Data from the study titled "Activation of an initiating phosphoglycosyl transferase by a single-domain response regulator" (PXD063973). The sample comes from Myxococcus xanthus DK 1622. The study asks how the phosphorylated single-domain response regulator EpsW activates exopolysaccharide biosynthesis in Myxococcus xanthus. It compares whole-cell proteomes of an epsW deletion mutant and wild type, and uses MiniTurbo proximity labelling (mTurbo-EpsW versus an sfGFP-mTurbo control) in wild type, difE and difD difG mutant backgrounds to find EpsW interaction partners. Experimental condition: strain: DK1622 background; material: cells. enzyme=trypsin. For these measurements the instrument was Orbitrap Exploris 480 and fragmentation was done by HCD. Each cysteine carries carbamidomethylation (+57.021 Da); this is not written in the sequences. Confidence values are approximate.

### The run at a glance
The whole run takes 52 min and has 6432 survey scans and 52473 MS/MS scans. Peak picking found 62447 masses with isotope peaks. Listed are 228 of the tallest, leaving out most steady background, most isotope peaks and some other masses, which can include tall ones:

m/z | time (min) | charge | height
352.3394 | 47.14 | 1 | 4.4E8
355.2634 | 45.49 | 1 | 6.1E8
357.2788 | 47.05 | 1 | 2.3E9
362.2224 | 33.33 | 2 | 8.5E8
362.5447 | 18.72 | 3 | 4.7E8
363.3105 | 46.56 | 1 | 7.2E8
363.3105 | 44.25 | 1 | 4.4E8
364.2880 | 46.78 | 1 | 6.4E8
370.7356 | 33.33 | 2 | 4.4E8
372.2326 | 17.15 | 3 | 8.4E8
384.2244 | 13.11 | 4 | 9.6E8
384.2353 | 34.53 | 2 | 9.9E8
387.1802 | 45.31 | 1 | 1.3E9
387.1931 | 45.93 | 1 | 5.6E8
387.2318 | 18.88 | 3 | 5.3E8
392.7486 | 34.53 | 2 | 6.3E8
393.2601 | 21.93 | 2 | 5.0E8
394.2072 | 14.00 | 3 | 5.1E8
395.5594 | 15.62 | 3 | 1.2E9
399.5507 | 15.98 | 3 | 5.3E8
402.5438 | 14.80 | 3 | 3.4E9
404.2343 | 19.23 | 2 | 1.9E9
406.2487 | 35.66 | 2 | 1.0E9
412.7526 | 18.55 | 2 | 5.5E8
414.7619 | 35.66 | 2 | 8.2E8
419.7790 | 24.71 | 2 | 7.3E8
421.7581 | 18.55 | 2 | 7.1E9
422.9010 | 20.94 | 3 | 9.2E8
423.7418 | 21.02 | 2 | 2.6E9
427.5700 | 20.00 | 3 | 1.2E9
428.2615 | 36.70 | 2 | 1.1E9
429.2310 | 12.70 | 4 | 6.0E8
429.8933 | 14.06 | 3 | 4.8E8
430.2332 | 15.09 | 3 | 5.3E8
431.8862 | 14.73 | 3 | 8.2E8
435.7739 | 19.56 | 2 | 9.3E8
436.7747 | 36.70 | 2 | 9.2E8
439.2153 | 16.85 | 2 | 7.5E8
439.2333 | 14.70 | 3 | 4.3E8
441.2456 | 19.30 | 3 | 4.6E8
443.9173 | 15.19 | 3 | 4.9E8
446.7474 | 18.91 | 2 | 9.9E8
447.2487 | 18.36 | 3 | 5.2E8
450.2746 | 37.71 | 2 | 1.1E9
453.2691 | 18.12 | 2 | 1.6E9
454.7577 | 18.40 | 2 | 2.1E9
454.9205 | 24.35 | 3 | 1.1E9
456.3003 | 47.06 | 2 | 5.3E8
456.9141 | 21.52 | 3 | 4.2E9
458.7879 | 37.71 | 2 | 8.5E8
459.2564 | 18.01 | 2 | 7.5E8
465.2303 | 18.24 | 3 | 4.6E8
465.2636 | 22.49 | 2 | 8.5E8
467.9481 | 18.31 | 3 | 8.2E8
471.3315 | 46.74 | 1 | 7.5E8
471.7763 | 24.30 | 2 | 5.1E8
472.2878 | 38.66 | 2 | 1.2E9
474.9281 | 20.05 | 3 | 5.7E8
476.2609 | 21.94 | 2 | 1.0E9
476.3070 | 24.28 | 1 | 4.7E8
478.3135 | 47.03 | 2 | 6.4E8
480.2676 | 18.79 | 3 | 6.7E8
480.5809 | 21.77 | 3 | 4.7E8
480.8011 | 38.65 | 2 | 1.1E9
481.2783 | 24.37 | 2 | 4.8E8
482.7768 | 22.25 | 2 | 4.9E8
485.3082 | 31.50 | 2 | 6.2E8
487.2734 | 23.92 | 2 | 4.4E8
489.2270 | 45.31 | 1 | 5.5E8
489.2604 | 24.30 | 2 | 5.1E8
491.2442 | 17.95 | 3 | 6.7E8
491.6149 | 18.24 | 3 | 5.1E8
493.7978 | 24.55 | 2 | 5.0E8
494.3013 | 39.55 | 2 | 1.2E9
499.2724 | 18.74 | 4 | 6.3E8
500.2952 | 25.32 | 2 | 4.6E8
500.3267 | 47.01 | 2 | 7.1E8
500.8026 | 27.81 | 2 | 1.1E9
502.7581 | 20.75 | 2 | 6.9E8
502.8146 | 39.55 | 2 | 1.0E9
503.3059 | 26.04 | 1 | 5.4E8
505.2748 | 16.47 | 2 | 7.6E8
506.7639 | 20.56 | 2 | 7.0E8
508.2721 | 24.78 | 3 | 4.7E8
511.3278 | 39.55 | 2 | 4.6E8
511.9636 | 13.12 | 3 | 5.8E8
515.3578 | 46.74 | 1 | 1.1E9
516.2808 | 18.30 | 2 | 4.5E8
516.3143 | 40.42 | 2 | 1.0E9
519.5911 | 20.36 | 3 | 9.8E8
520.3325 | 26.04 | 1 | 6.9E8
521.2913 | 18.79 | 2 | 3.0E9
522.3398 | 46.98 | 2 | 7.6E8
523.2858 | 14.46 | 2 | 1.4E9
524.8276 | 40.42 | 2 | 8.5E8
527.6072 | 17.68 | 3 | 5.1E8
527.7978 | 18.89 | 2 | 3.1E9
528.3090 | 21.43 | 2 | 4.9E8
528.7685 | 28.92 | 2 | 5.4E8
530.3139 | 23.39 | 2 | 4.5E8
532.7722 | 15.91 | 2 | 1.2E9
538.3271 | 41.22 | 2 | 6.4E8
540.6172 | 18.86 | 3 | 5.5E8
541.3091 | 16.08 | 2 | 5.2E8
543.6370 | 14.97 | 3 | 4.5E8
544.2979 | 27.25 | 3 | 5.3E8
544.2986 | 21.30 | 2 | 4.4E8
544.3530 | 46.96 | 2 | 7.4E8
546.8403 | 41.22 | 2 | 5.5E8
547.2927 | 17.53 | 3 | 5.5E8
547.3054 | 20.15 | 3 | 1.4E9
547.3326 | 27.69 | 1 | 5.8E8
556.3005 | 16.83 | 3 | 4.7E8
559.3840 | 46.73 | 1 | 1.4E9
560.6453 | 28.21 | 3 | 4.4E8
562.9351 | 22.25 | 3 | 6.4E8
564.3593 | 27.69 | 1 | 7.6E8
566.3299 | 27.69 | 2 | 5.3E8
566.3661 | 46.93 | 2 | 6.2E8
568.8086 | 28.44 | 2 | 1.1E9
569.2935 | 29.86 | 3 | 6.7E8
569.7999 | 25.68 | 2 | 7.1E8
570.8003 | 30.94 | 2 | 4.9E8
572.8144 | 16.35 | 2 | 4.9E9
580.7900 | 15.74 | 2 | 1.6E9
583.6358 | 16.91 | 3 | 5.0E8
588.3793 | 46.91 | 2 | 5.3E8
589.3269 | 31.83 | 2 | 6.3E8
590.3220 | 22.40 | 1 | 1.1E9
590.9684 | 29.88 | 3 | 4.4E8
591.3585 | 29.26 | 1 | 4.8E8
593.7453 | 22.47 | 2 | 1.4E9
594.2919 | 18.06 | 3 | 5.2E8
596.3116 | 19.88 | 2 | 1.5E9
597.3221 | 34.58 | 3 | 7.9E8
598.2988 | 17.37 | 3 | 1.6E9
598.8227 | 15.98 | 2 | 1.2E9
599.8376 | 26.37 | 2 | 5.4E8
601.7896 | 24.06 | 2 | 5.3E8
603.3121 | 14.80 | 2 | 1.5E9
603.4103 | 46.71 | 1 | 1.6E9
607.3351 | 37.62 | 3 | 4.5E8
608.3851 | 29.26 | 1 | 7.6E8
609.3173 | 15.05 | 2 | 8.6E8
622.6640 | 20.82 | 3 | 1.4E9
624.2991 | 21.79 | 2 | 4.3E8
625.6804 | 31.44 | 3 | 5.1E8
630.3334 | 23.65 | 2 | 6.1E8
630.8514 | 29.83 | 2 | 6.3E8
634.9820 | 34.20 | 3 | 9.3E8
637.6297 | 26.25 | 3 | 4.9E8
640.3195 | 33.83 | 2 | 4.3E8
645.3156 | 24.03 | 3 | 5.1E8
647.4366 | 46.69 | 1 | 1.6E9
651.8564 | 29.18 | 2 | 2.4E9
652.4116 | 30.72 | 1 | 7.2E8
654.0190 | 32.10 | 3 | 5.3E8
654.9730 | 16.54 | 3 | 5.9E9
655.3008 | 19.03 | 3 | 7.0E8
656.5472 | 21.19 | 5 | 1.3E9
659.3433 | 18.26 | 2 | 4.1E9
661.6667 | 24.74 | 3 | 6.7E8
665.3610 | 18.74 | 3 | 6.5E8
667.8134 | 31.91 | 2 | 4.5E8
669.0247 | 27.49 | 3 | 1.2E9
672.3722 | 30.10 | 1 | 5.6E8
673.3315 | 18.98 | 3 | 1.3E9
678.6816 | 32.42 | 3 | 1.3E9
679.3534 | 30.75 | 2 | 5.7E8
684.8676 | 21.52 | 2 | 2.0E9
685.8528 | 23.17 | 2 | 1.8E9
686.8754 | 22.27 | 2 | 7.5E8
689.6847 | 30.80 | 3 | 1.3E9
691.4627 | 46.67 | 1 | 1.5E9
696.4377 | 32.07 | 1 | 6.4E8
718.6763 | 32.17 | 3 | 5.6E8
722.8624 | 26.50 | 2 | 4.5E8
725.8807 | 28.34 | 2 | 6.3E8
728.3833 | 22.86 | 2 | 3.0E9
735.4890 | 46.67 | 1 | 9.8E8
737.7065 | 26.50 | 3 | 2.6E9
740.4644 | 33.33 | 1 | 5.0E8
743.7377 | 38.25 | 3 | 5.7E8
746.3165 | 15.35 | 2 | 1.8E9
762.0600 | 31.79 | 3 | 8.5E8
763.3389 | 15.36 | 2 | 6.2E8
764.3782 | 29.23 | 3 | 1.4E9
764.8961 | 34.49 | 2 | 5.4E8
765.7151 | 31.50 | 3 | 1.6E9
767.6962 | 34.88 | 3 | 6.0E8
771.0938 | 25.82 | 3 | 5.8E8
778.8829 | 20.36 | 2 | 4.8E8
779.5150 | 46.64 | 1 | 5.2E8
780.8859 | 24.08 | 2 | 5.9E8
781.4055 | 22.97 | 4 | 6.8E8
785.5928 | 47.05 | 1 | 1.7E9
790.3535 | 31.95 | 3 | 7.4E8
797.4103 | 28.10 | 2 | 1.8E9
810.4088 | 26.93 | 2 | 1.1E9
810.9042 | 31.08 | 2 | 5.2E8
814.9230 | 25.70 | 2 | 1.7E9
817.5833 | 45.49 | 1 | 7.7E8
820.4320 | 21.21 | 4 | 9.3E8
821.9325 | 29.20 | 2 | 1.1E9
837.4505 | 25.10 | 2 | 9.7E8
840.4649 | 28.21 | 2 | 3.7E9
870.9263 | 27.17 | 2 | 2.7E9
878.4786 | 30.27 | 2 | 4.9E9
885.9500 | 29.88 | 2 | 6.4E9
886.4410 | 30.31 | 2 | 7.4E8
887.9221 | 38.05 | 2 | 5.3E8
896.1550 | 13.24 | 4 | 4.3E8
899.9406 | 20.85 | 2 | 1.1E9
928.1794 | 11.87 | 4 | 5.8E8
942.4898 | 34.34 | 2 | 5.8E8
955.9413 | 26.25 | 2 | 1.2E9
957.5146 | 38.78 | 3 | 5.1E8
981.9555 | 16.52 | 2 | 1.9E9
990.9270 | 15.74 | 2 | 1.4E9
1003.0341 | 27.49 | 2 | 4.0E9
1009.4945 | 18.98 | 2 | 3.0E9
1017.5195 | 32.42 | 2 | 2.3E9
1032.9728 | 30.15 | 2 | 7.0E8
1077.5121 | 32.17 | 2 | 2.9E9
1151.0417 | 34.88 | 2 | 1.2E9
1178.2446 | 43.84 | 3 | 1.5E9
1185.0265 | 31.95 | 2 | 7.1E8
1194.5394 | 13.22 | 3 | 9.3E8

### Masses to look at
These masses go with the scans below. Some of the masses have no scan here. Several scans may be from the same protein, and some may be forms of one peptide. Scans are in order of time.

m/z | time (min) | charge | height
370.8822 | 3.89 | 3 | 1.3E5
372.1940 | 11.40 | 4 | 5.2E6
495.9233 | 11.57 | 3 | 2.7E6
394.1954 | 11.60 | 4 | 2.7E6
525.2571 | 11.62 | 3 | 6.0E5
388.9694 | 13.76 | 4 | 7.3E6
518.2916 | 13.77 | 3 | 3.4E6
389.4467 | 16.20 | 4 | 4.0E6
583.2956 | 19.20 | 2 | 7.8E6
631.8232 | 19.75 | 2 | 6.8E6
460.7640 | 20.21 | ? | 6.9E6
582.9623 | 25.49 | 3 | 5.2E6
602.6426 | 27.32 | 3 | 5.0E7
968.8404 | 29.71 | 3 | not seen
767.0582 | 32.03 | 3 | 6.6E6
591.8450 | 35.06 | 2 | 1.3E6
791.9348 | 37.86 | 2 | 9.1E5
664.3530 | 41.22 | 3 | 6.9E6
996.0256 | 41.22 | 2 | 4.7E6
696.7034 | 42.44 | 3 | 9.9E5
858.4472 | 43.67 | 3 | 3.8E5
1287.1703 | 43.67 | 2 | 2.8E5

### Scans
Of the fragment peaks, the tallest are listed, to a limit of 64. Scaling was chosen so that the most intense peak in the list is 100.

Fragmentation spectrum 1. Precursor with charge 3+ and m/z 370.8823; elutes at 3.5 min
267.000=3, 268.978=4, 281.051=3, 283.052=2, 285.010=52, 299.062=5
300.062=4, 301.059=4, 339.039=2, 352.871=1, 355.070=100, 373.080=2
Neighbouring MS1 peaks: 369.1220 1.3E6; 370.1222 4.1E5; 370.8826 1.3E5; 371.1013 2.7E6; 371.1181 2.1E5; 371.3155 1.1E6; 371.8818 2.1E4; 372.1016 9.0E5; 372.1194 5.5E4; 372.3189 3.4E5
Matched peaks: nothing assigned
Matches: no confident match

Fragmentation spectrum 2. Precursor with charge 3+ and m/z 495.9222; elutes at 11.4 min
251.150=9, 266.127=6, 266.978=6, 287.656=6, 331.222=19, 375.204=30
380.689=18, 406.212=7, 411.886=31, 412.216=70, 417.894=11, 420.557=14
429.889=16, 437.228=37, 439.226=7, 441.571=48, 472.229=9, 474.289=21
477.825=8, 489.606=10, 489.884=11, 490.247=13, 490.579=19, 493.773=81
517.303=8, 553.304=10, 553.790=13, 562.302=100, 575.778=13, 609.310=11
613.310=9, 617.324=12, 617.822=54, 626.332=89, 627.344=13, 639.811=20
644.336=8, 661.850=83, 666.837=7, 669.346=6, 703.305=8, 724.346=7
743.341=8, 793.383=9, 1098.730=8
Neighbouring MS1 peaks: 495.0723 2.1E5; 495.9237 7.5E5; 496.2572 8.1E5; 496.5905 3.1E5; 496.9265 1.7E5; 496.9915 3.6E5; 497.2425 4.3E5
Matched peaks: {"y2 +RR": 331.222, "y4^2 +QD": 287.656, "y6^2 +GE": 380.689, "y7^2 +I": 437.228, "y8^2 +L": 493.773, "y9^2 +H": 562.302, "y9^3": 375.204, "y10^2 +Q": 626.332, "y11^2 +A": 661.850, "y11^3": 441.571, "b5": 613.310, "y6-NH3": 743.341, "y9-NH3^2": 553.790, "y10-H2O^2": 617.324, "y10-NH3^2": 617.822, "p-NH3^3": 490.247, "internal-HL": 251.150, "internal-QH": 266.127, "p-NH3^3 13C": 490.579}
Matches:
- YAQHLIGEQDRR (confidence 0.99)
Protein: CBS domain protein (MXAN_4236, Q1D4L2)

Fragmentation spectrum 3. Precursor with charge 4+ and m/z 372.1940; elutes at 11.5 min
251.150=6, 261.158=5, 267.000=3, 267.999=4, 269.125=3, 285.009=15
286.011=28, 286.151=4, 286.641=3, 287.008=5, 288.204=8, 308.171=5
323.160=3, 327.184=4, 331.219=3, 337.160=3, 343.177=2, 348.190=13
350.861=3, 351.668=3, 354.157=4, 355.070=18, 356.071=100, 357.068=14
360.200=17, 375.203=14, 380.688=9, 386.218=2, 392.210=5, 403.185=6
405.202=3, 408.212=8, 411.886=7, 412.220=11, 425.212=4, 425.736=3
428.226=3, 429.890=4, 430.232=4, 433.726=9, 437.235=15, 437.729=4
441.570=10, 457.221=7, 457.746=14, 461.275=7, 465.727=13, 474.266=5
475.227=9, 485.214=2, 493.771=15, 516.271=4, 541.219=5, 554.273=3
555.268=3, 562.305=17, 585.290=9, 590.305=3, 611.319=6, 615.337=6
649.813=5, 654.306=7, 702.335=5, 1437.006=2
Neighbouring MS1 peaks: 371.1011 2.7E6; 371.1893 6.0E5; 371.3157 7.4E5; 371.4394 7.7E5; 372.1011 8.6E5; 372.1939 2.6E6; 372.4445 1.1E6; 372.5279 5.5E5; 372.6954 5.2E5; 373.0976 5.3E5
Same neutral mass as scan 2, in a different charge state and at about the same time. Recurring here: scan 2's y2, y6^2, y8^2, y9^2, y9^3 and y11^3.
Matched peaks: {"y2 +RR": 331.219, "y6^2": 380.688, "y8^2 +LI": 493.771, "y9^2 +H": 562.305, "y9^3": 375.203, "y11^3 +AQ": 441.570, "b7^2": 392.210, "y7-H2O^2": 428.226}
Matches:
- YAQHLIGEQDRR (confidence 0.95)
Protein: CBS domain protein (MXAN_4236, Q1D4L2)

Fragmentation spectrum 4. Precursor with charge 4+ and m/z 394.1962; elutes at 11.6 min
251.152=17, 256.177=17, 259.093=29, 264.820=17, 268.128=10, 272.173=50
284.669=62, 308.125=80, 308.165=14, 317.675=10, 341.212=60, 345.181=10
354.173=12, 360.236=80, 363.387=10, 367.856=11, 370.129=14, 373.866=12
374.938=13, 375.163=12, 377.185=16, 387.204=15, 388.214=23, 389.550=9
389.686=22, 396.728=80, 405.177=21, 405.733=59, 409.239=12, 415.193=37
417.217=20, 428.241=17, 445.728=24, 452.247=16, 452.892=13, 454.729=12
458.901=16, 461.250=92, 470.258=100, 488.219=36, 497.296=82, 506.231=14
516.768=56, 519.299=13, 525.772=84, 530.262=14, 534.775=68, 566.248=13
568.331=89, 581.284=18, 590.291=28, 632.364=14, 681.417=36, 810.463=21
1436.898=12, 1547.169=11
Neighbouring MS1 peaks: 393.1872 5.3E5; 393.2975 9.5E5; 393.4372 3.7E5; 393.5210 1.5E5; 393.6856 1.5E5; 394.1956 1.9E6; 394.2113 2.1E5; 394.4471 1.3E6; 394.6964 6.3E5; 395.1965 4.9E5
Matched peaks: {"y3 +GKR": 360.236, "y4 +H": 497.296, "y5 +A": 568.331, "y5^2": 284.669, "y6 +L": 681.417, "y6^2": 341.212, "y7 +E": 810.463, "y7^2": 405.733, "y8^2 +E": 470.258, "y9^2 +E": 534.775, "b3 +YGS": 308.125, "b4 +P": 405.177, "b5 +T": 506.231, "y7-H2O^2": 396.728, "y8-H2O^2": 461.250, "y9-H2O^2": 525.772, "b5-H2O": 488.219, "a4": 377.185, "internal-EE": 259.093}
Matches:
- YGSPTEEELAHGKR (confidence 0.99)
Protein: Lipoprotein (MXAN_1302, Q1DCR4)

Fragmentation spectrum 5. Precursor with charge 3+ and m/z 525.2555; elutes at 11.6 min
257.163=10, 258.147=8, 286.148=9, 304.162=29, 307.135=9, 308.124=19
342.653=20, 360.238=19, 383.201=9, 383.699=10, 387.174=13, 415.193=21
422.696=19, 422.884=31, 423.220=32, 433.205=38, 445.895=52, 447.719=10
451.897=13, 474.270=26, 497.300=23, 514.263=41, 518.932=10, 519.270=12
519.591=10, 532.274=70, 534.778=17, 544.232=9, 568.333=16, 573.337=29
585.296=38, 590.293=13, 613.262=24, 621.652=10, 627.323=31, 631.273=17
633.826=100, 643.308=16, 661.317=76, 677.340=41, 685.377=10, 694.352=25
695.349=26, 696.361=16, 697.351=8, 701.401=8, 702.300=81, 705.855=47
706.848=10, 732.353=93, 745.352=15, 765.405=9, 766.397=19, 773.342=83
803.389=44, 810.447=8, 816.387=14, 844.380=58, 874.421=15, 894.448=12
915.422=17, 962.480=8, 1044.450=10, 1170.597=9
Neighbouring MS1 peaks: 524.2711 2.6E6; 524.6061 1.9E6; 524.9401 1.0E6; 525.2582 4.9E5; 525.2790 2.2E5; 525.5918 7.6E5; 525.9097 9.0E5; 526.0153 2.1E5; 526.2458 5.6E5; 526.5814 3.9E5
The same neutral mass as scan 4, in a different charge state and at about the same time. The peaks in common include scan 4's b3, y3, y4, y5, y7 and y9^2.
Matched peaks: {"y3 +GKR": 360.238, "y4 +H": 497.300, "y5 +A": 568.333, "y7 +EL": 810.447, "y9^2 +EE": 534.778, "y10^2 +T": 585.296, "y11^2 +P": 633.826, "y11^3": 422.884, "y12^2 +S": 677.340, "y12^3": 451.897, "y13^2 +G": 705.855, "b3 +YGS": 308.124, "y13-NH3^2": 697.351, "b4-H2O": 387.174, "p-NH3^3": 519.591, "y11^3 13C": 423.220}
Matches:
- YGSPTEEELAHGKR (confidence 0.90)
Protein: Lipoprotein (MXAN_1302, Q1DCR4)

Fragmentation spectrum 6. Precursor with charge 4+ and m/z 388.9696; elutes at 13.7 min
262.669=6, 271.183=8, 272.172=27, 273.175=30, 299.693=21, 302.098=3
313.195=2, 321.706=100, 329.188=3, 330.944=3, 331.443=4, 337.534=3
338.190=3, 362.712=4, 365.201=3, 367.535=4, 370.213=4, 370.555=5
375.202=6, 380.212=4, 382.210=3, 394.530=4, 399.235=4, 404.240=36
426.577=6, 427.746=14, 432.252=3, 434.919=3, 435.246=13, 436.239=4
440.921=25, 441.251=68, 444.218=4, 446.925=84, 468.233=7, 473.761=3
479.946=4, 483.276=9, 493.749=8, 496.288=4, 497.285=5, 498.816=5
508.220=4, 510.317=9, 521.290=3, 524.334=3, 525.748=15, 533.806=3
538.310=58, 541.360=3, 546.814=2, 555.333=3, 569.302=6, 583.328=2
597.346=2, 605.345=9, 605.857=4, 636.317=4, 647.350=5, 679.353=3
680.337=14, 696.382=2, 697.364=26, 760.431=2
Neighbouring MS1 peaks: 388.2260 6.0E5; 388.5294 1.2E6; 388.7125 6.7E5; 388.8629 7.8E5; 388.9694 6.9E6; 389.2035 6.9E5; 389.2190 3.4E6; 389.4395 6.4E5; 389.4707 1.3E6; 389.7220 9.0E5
Matched peaks: {"y4": 541.360, "y4^2": 271.183, "y5^2 +T": 321.706, "y7^2 +PD": 427.746, "y8^3 +R": 337.534, "y9^2 +V": 555.333, "y9^3": 370.555, "y10^2 +T": 605.857, "y10^3": 404.240, "y11^3 +Q": 446.925, "y12^3 +V": 479.946, "y4-NH3": 524.334, "y4-NH3^2": 262.669, "y5-NH3^2": 313.195, "y6-H2O^2": 370.213, "y8-NH3^2": 497.285, "y9-NH3^2": 546.814, "y10-NH3^2": 597.346}
Matches:
- DVQTVRPDTPLRR (confidence 0.99)
Protein: CBS domain protein (MXAN_4236, Q1D4L2)

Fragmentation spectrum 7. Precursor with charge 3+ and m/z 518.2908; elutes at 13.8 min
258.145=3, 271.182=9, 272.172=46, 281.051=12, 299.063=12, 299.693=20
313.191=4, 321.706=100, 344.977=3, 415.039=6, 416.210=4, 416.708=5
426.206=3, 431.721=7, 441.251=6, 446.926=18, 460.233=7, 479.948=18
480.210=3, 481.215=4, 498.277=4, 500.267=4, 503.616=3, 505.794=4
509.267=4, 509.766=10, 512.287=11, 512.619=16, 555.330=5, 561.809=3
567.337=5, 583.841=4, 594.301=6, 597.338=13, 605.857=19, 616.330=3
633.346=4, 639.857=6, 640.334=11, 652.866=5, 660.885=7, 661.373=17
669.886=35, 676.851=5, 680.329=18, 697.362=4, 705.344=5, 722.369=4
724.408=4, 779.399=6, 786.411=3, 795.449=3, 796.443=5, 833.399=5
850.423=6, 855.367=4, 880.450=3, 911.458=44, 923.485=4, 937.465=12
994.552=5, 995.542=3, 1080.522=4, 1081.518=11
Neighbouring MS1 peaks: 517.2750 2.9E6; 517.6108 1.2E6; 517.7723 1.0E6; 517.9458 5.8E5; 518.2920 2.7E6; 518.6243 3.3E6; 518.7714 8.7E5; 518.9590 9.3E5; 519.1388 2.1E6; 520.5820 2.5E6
The same neutral mass as scan 6, at another charge and at about the same time. The peaks in common include scan 6's y4^2, y5^2, y9^2, y10^2, y11^3 and y12^3.
Matched peaks: {"y4^2": 271.182, "y5^2 +T": 321.706, "y8^2 +RPD": 505.794, "y9^2 +V": 555.330, "y10^2 +T": 605.857, "y11^2 +Q": 669.886, "y11^3": 446.926, "y12^3 +V": 479.948, "b7": 796.443, "b8 +D": 911.458, "y5-NH3^2": 313.191, "y10-NH3^2": 597.338, "y11-H2O^2": 660.885, "y11-NH3^2": 661.373, "b4-H2O": 426.206, "b7-NH3": 779.399, "p-H2O^3": 512.287, "p-NH3^3": 512.619}
Matches:
- DVQTVRPDTPLRR (confidence 0.99)
Protein: CBS domain protein (MXAN_4236, Q1D4L2)

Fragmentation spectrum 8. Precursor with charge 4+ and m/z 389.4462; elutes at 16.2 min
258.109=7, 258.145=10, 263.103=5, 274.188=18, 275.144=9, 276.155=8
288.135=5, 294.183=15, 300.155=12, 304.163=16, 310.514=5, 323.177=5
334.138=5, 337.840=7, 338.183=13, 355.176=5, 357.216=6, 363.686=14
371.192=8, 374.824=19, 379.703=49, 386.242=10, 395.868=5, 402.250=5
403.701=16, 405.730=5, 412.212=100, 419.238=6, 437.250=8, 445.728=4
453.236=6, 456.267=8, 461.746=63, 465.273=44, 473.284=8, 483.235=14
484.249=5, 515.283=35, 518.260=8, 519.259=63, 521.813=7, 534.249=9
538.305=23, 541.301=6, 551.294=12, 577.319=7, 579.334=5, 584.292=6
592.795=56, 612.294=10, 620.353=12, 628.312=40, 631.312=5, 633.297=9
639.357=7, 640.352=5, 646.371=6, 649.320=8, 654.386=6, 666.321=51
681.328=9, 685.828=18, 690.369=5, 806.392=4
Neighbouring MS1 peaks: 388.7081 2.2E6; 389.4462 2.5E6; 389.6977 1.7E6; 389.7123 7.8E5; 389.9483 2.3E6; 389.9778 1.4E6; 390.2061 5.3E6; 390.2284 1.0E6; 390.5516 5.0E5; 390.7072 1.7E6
Matched peaks: {"y2 +ER": 304.163, "y5^2 +HRE": 363.686, "y6^2 +P": 412.212, "y6^3": 275.144, "y7^2 +V": 461.746, "y8^2 +D": 519.259, "y9^2 +F": 592.795, "y10^2 +A": 628.312, "y11^2 +D": 685.828, "b3 +LAD": 300.155, "b4 +A": 371.192, "b5 +F": 518.260, "y5-NH3^2": 355.176, "y6-NH3": 806.392, "y6-NH3^2": 403.701, "y7-NH3^2": 453.236, "internal-ADA": 258.109, "internal-FD": 263.103, "internal-DAF": 334.138}
Matches:
- LADAFDVPHREER (confidence 0.99)
Protein: Retron Mx162 reverse transcriptase (P23072)

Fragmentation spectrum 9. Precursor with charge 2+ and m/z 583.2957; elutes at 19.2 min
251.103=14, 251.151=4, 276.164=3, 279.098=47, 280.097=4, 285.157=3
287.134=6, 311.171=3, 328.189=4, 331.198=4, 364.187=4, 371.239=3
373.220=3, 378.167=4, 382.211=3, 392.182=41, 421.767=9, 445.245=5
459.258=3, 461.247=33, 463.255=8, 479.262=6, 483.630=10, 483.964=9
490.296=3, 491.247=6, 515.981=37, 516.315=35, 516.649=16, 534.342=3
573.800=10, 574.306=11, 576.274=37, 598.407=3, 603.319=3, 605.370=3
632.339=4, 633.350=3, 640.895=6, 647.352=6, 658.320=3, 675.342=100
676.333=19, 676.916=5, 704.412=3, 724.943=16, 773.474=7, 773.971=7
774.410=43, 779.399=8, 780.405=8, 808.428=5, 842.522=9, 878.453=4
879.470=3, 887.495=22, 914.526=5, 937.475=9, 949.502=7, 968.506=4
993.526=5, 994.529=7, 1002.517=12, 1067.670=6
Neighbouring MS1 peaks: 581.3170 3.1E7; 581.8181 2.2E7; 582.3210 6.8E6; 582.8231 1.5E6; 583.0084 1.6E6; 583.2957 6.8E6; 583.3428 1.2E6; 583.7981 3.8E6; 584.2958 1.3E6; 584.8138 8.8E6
Matched peaks: nothing assigned
Matches: unassigned

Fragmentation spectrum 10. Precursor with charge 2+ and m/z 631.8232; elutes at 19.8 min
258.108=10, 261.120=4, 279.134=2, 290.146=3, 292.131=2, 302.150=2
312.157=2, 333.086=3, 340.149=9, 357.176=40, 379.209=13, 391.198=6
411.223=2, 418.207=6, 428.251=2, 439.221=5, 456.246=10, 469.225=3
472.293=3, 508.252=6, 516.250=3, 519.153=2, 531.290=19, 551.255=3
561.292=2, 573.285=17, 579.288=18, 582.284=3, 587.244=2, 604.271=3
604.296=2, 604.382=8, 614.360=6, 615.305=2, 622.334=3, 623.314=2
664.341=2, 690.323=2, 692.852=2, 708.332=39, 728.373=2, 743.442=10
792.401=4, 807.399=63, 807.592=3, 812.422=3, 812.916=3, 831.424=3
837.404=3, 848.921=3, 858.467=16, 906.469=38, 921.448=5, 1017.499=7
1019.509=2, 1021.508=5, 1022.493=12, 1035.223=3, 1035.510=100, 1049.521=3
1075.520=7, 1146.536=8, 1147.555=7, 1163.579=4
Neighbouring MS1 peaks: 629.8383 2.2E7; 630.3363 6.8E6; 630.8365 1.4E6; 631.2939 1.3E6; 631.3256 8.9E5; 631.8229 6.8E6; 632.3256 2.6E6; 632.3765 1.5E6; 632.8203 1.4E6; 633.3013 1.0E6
Matched peaks: {"y3 +GFR": 379.209, "y4 +E": 508.252, "y5 +A": 579.288, "y5^2": 290.146, "y6 +E": 708.332, "y7 +V": 807.399, "y8 +V": 906.469, "y9 +E": 1035.510, "y10 +Q": 1163.579, "y10^2": 582.284, "b3 +VQE": 357.176, "b4 +V": 456.246, "y6-H2O": 690.323, "y9-H2O": 1017.499, "y10-NH3": 1146.536, "y10-H2O^2": 573.285, "b3-NH3": 340.149, "b4-NH3": 439.221, "a4": 428.251, "p-NH3^2": 623.314, "internal-QE": 258.108}
Matches:
- VQEVVEAEGFR (confidence 0.99)
Protein: Retron Mx162 reverse transcriptase (P23072)

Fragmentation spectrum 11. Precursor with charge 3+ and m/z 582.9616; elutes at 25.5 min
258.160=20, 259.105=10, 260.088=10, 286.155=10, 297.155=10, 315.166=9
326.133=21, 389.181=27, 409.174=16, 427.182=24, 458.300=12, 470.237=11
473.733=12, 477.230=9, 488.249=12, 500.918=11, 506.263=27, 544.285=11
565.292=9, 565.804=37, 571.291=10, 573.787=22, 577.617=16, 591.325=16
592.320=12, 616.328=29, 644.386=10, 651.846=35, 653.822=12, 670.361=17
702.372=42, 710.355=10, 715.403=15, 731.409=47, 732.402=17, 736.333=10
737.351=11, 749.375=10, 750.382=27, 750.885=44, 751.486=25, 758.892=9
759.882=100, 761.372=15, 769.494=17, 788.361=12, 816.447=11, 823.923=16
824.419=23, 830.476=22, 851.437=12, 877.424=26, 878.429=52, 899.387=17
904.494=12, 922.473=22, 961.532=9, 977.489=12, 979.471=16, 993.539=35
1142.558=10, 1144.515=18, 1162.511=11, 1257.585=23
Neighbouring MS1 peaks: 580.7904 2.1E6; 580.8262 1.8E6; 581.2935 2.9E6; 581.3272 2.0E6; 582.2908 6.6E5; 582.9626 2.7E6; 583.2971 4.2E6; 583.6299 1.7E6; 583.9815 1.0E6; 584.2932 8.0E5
Matched peaks: {"y4": 458.300, "y6 +SW": 731.409, "y7 +V": 830.476, "y8 +Y": 993.539, "y9^2 +H": 565.804, "y10^2 +T": 616.328, "y11^2 +A": 651.846, "y12^2 +T": 702.372, "y13^2 +D": 759.882, "y13-H2O^2": 750.885, "b3-H2O": 326.133, "b4-H2O": 427.182, "b7-H2O": 736.333, "b8-H2O": 899.387, "internal-SWTI": 488.249}
Matches:
- EVDTATHYVSWTIPK (confidence 0.99)
Protein: Retron Mx162 reverse transcriptase (P23072)

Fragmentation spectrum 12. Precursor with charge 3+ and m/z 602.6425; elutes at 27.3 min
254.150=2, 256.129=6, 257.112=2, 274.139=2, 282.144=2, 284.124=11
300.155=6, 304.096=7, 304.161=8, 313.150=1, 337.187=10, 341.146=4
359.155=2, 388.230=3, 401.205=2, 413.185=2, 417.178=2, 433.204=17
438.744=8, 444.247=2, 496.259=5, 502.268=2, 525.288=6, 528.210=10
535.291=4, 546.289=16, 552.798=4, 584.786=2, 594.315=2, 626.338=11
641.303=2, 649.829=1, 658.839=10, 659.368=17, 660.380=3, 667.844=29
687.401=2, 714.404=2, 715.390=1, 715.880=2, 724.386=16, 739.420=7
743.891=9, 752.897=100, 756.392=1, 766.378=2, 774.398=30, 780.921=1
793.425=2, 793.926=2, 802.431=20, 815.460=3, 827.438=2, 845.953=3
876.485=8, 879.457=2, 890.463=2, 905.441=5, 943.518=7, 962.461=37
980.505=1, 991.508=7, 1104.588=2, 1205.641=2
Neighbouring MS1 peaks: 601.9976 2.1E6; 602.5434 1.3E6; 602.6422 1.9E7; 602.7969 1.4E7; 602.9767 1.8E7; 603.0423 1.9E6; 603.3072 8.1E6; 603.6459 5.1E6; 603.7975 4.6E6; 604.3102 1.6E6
Matched peaks: {"y2 +ER": 304.161, "y4 +TP": 502.268, "y8": 991.508, "y8^2": 496.259, "y9 +L": 1104.588, "y9^2": 552.798}
Matches:
- (ac)-MSRWVLGEFRTPER (confidence 0.40)
Protein: DUF3341 domain-containing protein (HNV28_28315, A0A7Y4MV16), if the peptide is right

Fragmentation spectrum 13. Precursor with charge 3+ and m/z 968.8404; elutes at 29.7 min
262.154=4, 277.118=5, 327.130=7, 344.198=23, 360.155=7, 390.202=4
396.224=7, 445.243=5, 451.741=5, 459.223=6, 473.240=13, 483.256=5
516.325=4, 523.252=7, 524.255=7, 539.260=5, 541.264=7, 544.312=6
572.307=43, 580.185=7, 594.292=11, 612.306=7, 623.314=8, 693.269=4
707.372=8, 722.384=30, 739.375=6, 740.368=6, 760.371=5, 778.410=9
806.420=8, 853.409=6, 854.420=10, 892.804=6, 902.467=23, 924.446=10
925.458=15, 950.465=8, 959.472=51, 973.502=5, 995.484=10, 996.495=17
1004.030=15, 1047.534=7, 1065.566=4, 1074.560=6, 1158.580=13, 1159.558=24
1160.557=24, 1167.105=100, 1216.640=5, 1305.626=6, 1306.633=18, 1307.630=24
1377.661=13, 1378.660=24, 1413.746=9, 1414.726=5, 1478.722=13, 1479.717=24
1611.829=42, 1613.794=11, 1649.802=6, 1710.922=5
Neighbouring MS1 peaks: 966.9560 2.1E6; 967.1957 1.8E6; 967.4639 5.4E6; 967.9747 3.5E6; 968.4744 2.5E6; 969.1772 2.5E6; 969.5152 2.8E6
Matched peaks: {"y5": 516.325, "y9": 902.467, "y9^2": 451.741, "y10 +A": 973.502, "y11 +T": 1074.560, "y14 +PEL": 1413.746, "y14^2": 707.372, "y16 +PT": 1611.829, "y16^2": 806.420, "y17 +V": 1710.922, "y20^2 +PQA": 1004.030, "y21^2 +S": 1047.534, "y24^2 +PAA": 1167.105, "y25^2 +V": 1216.640, "y27^3 +PF": 892.804, "b4": 473.240, "b5 +V": 572.307, "y24-NH3^2": 1158.580, "b7-H2O": 722.384, "a4": 445.243, "a5": 544.312, "internal-PFV": 344.198, "internal-DPF": 360.155, "internal-PQAV": 396.224, "internal-DPFV": 459.223}
Matches:
- LDPFVPAASPQAVPTPELTAPSSDAAAKR (confidence 0.90)
Protein: Retron Mx162 reverse transcriptase (P23072)
Probable co-eluting peptide: QGTGLTAFYAANSLSNYR (2+, m/z 967.47): y4 539.260, y6 739.375, y9 995.484, y11 1305.626

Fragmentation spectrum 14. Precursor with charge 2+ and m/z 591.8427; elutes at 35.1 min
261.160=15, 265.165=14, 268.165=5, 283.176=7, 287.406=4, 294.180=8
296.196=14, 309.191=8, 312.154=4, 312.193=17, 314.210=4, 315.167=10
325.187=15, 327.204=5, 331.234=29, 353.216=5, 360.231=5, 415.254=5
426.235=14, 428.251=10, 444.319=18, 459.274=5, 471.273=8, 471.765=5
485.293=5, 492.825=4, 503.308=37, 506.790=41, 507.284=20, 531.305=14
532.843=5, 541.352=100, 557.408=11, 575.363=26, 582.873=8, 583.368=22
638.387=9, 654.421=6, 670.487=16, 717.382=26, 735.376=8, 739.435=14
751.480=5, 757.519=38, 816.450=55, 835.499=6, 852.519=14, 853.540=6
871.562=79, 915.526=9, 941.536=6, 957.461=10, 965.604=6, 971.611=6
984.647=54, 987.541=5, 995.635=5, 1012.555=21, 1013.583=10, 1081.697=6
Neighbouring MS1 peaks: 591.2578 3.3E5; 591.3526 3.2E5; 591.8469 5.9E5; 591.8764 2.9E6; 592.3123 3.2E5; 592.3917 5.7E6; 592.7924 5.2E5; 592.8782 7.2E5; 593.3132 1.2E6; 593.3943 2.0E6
Matched peaks: {"y4": 531.305, "y5 +W": 717.382, "y6 +V": 816.450, "y7 +V": 915.526, "y8^2 +P": 506.790, "b3 +AVP": 268.165}
Matches:
- AVPVVWWAVR (confidence 0.99)
Protein: Lipoprotein (MXAN_1302, Q1DCR4)
Probable co-eluting peptide: TPLNSLLILAK (2+, m/z 591.88): b3 312.193, y3 331.234, b4 426.235, y4 444.319, y6 670.487, b7 739.435, y7 757.519, b8 852.519, y8 871.562, b9 965.604, y9 984.647, y10 1081.697

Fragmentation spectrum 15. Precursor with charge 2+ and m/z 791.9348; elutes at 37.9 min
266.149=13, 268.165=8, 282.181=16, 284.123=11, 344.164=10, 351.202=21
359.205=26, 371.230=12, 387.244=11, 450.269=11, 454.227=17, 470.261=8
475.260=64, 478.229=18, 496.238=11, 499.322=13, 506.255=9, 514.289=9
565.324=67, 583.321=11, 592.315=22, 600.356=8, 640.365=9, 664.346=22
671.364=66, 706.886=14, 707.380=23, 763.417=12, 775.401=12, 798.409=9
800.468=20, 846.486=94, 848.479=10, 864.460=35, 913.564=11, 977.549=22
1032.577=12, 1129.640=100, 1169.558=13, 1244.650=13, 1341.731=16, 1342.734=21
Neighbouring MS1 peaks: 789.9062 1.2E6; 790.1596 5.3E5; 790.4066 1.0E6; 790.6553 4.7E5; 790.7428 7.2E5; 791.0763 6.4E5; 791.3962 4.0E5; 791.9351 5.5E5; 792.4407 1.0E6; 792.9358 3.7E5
Matched peaks: {"y3 +FGK": 351.202, "y4 +V": 450.269, "y7 +PLW": 846.486, "y9 +SV": 1032.577, "y10 +P": 1129.640, "y10^2": 565.324, "y11 +D": 1244.650, "y12 +P": 1341.731, "y12^2": 671.364, "y13^2 +A": 706.886, "b5": 454.227, "internal-APD": 284.123, "internal-PDPSV": 496.238, "y12 13C": 1342.734}
Matches:
- LGAPDPSVPLWVFGK (confidence 0.99)
Protein: Lipoprotein (MXAN_1302, Q1DCR4)

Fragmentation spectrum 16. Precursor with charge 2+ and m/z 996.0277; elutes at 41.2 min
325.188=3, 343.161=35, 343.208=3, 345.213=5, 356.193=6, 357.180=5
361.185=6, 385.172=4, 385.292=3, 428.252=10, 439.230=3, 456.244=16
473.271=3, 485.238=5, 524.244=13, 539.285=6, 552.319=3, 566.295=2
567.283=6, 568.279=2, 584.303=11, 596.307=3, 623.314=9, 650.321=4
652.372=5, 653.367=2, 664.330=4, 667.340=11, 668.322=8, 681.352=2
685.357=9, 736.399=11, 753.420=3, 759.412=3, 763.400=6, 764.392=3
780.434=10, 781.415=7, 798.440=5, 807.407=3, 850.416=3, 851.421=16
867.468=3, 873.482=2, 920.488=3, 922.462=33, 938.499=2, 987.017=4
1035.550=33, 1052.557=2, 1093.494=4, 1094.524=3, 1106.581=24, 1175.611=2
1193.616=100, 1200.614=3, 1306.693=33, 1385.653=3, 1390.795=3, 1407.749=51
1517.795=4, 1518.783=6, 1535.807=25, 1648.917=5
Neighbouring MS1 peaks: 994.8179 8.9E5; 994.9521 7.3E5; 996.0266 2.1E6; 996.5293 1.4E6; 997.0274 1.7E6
Matched peaks: {"y3 +DAR": 361.185, "y4 +Y": 524.244, "y5 +V": 623.314, "y6 +L": 736.399, "y7 +D": 851.421, "y8 +A": 922.462, "y9 +I": 1035.550, "y10 +A": 1106.581, "y11 +S": 1193.616, "y12 +I": 1306.693, "y13 +T": 1407.749, "y14 +Q": 1535.807, "b3 +VEN": 343.161, "b4 +L": 456.244, "b5 +Q": 584.303, "b6 +T": 685.357, "b7 +I": 798.440, "y11-H2O": 1175.611, "y14-H2O": 1517.795, "y14-NH3": 1518.783, "y14-H2O^2": 759.412, "b5-H2O": 566.295, "b5-NH3": 567.283, "b6-H2O": 667.340, "b6-NH3": 668.322, "b7-H2O": 780.434, "b7-NH3": 781.415, "b8-H2O": 867.468, "b9-H2O": 938.499, "b10-NH3": 1052.557, "a4": 428.252, "p-H2O^2": 987.017, "internal-NLQ": 356.193, "internal-ENL": 357.180, "internal-ENLQ": 485.238}
Matches:
- VENLQTISAIADLVYDAR (confidence 0.99)
Protein: Carrier domain-containing protein (MXAN_4291, Q1D4F7)

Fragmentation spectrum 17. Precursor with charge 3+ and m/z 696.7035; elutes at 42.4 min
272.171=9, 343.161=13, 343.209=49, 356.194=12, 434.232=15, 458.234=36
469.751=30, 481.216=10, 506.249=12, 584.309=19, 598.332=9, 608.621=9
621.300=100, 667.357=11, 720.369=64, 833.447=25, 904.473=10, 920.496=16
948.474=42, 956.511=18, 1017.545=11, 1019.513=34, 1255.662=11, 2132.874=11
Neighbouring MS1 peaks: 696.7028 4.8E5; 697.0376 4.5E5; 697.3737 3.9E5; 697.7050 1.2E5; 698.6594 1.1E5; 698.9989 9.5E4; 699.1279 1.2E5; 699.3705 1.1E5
Against scan 16, the neutral mass is about 97.05 Da heavier. Recurring here: scan 16's b3 and b5. Moved by the same mass: that scan's y3 to 458.234 (y4 here), y4 to 621.300 (y5 here), y5 to 720.369 (y6 here), y6 to 833.447 (y7 here), y7 to 948.474 (y8 here).
Matched peaks: {"y2 +RP": 272.171, "y3 +A": 343.209, "y4 +D": 458.234, "y5 +Y": 621.300, "y6 +V": 720.369, "y7 +L": 833.447, "y8 +D": 948.474, "y9 +A": 1019.513, "b3 +VEN": 343.161, "b5 +LQ": 584.309, "b9": 956.511, "b12 +IAD": 1255.662, "internal-NLQ": 356.194}
Matches:
- VENLQTISAIADLVYDARP (confidence 0.99)
Protein: Carrier domain-containing protein (MXAN_4291, Q1D4F7)

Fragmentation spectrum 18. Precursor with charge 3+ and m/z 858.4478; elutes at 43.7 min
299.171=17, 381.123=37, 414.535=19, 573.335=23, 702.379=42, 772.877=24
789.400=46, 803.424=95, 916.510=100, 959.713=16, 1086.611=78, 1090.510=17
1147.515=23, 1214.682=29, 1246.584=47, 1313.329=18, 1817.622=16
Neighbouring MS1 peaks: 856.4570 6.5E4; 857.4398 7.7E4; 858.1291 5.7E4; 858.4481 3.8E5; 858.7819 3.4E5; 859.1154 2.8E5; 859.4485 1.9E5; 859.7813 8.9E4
Matched peaks: {"y5": 573.335, "y6 +E": 702.379, "y7 +T": 803.424, "y8 +L": 916.510, "y10 +GI": 1086.611, "y11 +Q": 1214.682, "b3 +YGC": 381.123, "b7": 789.400, "b11": 1147.515, "b12 +V": 1246.584, "internal-LQG": 299.171}
Matches:
- YGCLPVVDEGGVLQGILTEADLVR (confidence 0.90)
Protein: CBS domain protein (MXAN_4236, Q1D4L2)

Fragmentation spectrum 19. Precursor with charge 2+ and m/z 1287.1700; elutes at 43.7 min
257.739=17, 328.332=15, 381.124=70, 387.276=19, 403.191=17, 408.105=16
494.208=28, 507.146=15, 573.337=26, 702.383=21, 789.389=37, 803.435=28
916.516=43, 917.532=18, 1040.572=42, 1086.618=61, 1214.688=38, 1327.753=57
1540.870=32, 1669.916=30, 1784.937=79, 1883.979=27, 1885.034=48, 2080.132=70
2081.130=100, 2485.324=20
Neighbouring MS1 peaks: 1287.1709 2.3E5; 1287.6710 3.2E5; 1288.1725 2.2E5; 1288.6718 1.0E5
Same neutral mass as scan 18, at another charge and at about the same time. The peaks in common include that scan's b3, b7, y5, y6, y7, y8, y10 and y11.
Matched peaks: {"y3 +LVR": 387.276, "y5 +AD": 573.337, "y6 +E": 702.383, "y7 +T": 803.435, "y8 +L": 916.516, "y10 +GI": 1086.618, "y11 +Q": 1214.688, "y12 +L": 1327.753, "y15 +GGV": 1540.870, "y16 +E": 1669.916, "y17 +D": 1784.937, "y18 +V": 1883.979, "y20 +PV": 2080.132, "y20^2": 1040.572, "b3 +YGC": 381.124, "b4 +L": 494.208, "b7 +PVV": 789.389, "y20 13C": 2081.130}
Matches:
- YGCLPVVDEGGVLQGILTEADLVR (confidence 0.99)
Protein: CBS domain protein (MXAN_4236, Q1D4L2)

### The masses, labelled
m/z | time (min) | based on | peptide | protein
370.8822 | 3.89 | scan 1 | unlabelled | -
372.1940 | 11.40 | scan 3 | YAQHLIGEQDRR | CBS domain protein (Q1D4L2)
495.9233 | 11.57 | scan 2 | YAQHLIGEQDRR | CBS domain protein (Q1D4L2)
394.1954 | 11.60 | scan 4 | YGSPTEEELAHGKR | Lipoprotein (Q1DCR4)
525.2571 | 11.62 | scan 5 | YGSPTEEELAHGKR | Lipoprotein (Q1DCR4)
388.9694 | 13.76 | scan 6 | DVQTVRPDTPLRR | CBS domain protein (Q1D4L2)
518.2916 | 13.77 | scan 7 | DVQTVRPDTPLRR | CBS domain protein (Q1D4L2)
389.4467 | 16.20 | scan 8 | LADAFDVPHREER | Retron Mx162 reverse transcriptase (P23072)
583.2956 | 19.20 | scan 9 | unlabelled | -
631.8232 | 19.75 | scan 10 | VQEVVEAEGFR | Retron Mx162 reverse transcriptase (P23072)
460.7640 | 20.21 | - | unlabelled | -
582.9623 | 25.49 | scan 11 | EVDTATHYVSWTIPK | Retron Mx162 reverse transcriptase (P23072)
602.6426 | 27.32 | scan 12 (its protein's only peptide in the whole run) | (ac)-MSRWVLGEFRTPER (only a guess) | DUF3341 domain-containing protein (A0A7Y4MV16), if the peptide is right (rests on one peptide)
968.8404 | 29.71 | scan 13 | LDPFVPAASPQAVPTPELTAPSSDAAAKR | Retron Mx162 reverse transcriptase (P23072)
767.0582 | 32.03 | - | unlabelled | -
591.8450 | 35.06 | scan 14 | AVPVVWWAVR | Lipoprotein (Q1DCR4)
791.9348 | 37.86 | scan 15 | LGAPDPSVPLWVFGK | Lipoprotein (Q1DCR4)
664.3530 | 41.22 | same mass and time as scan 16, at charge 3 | VENLQTISAIADLVYDAR | Carrier domain-containing protein (Q1D4F7)
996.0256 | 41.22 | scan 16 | VENLQTISAIADLVYDAR | Carrier domain-containing protein (Q1D4F7)
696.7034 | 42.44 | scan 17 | VENLQTISAIADLVYDARP | Carrier domain-containing protein (Q1D4F7)
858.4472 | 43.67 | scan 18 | YGCLPVVDEGGVLQGILTEADLVR | CBS domain protein (Q1D4L2)
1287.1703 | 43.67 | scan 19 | YGCLPVVDEGGVLQGILTEADLVR | CBS domain protein (Q1D4L2)

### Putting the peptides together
- Scans 2, 3, 6, 7, 18 and 19: 3 peptides of CBS domain protein (MXAN_4236, Q1D4L2). These scans cover residues 78-90 and 100-135 of its 143 residues.
- Scans 4, 5, 14 and 15: 3 peptides of Lipoprotein (MXAN_1302, Q1DCR4). These scans cover residues 102-116, 124-133 and 313-326 of its 333 residues.
- Scans 8, 10, 11 and 13: 4 peptides of Retron Mx162 reverse transcriptase (P23072). These scans cover residues 5-33, 128-140, 174-188 and 375-385 of its 485 residues.
- Scans 16 and 17: 2 peptides of Carrier domain-containing protein (MXAN_4291, Q1D4F7). These scans cover residues 65-83 of its 86 residues.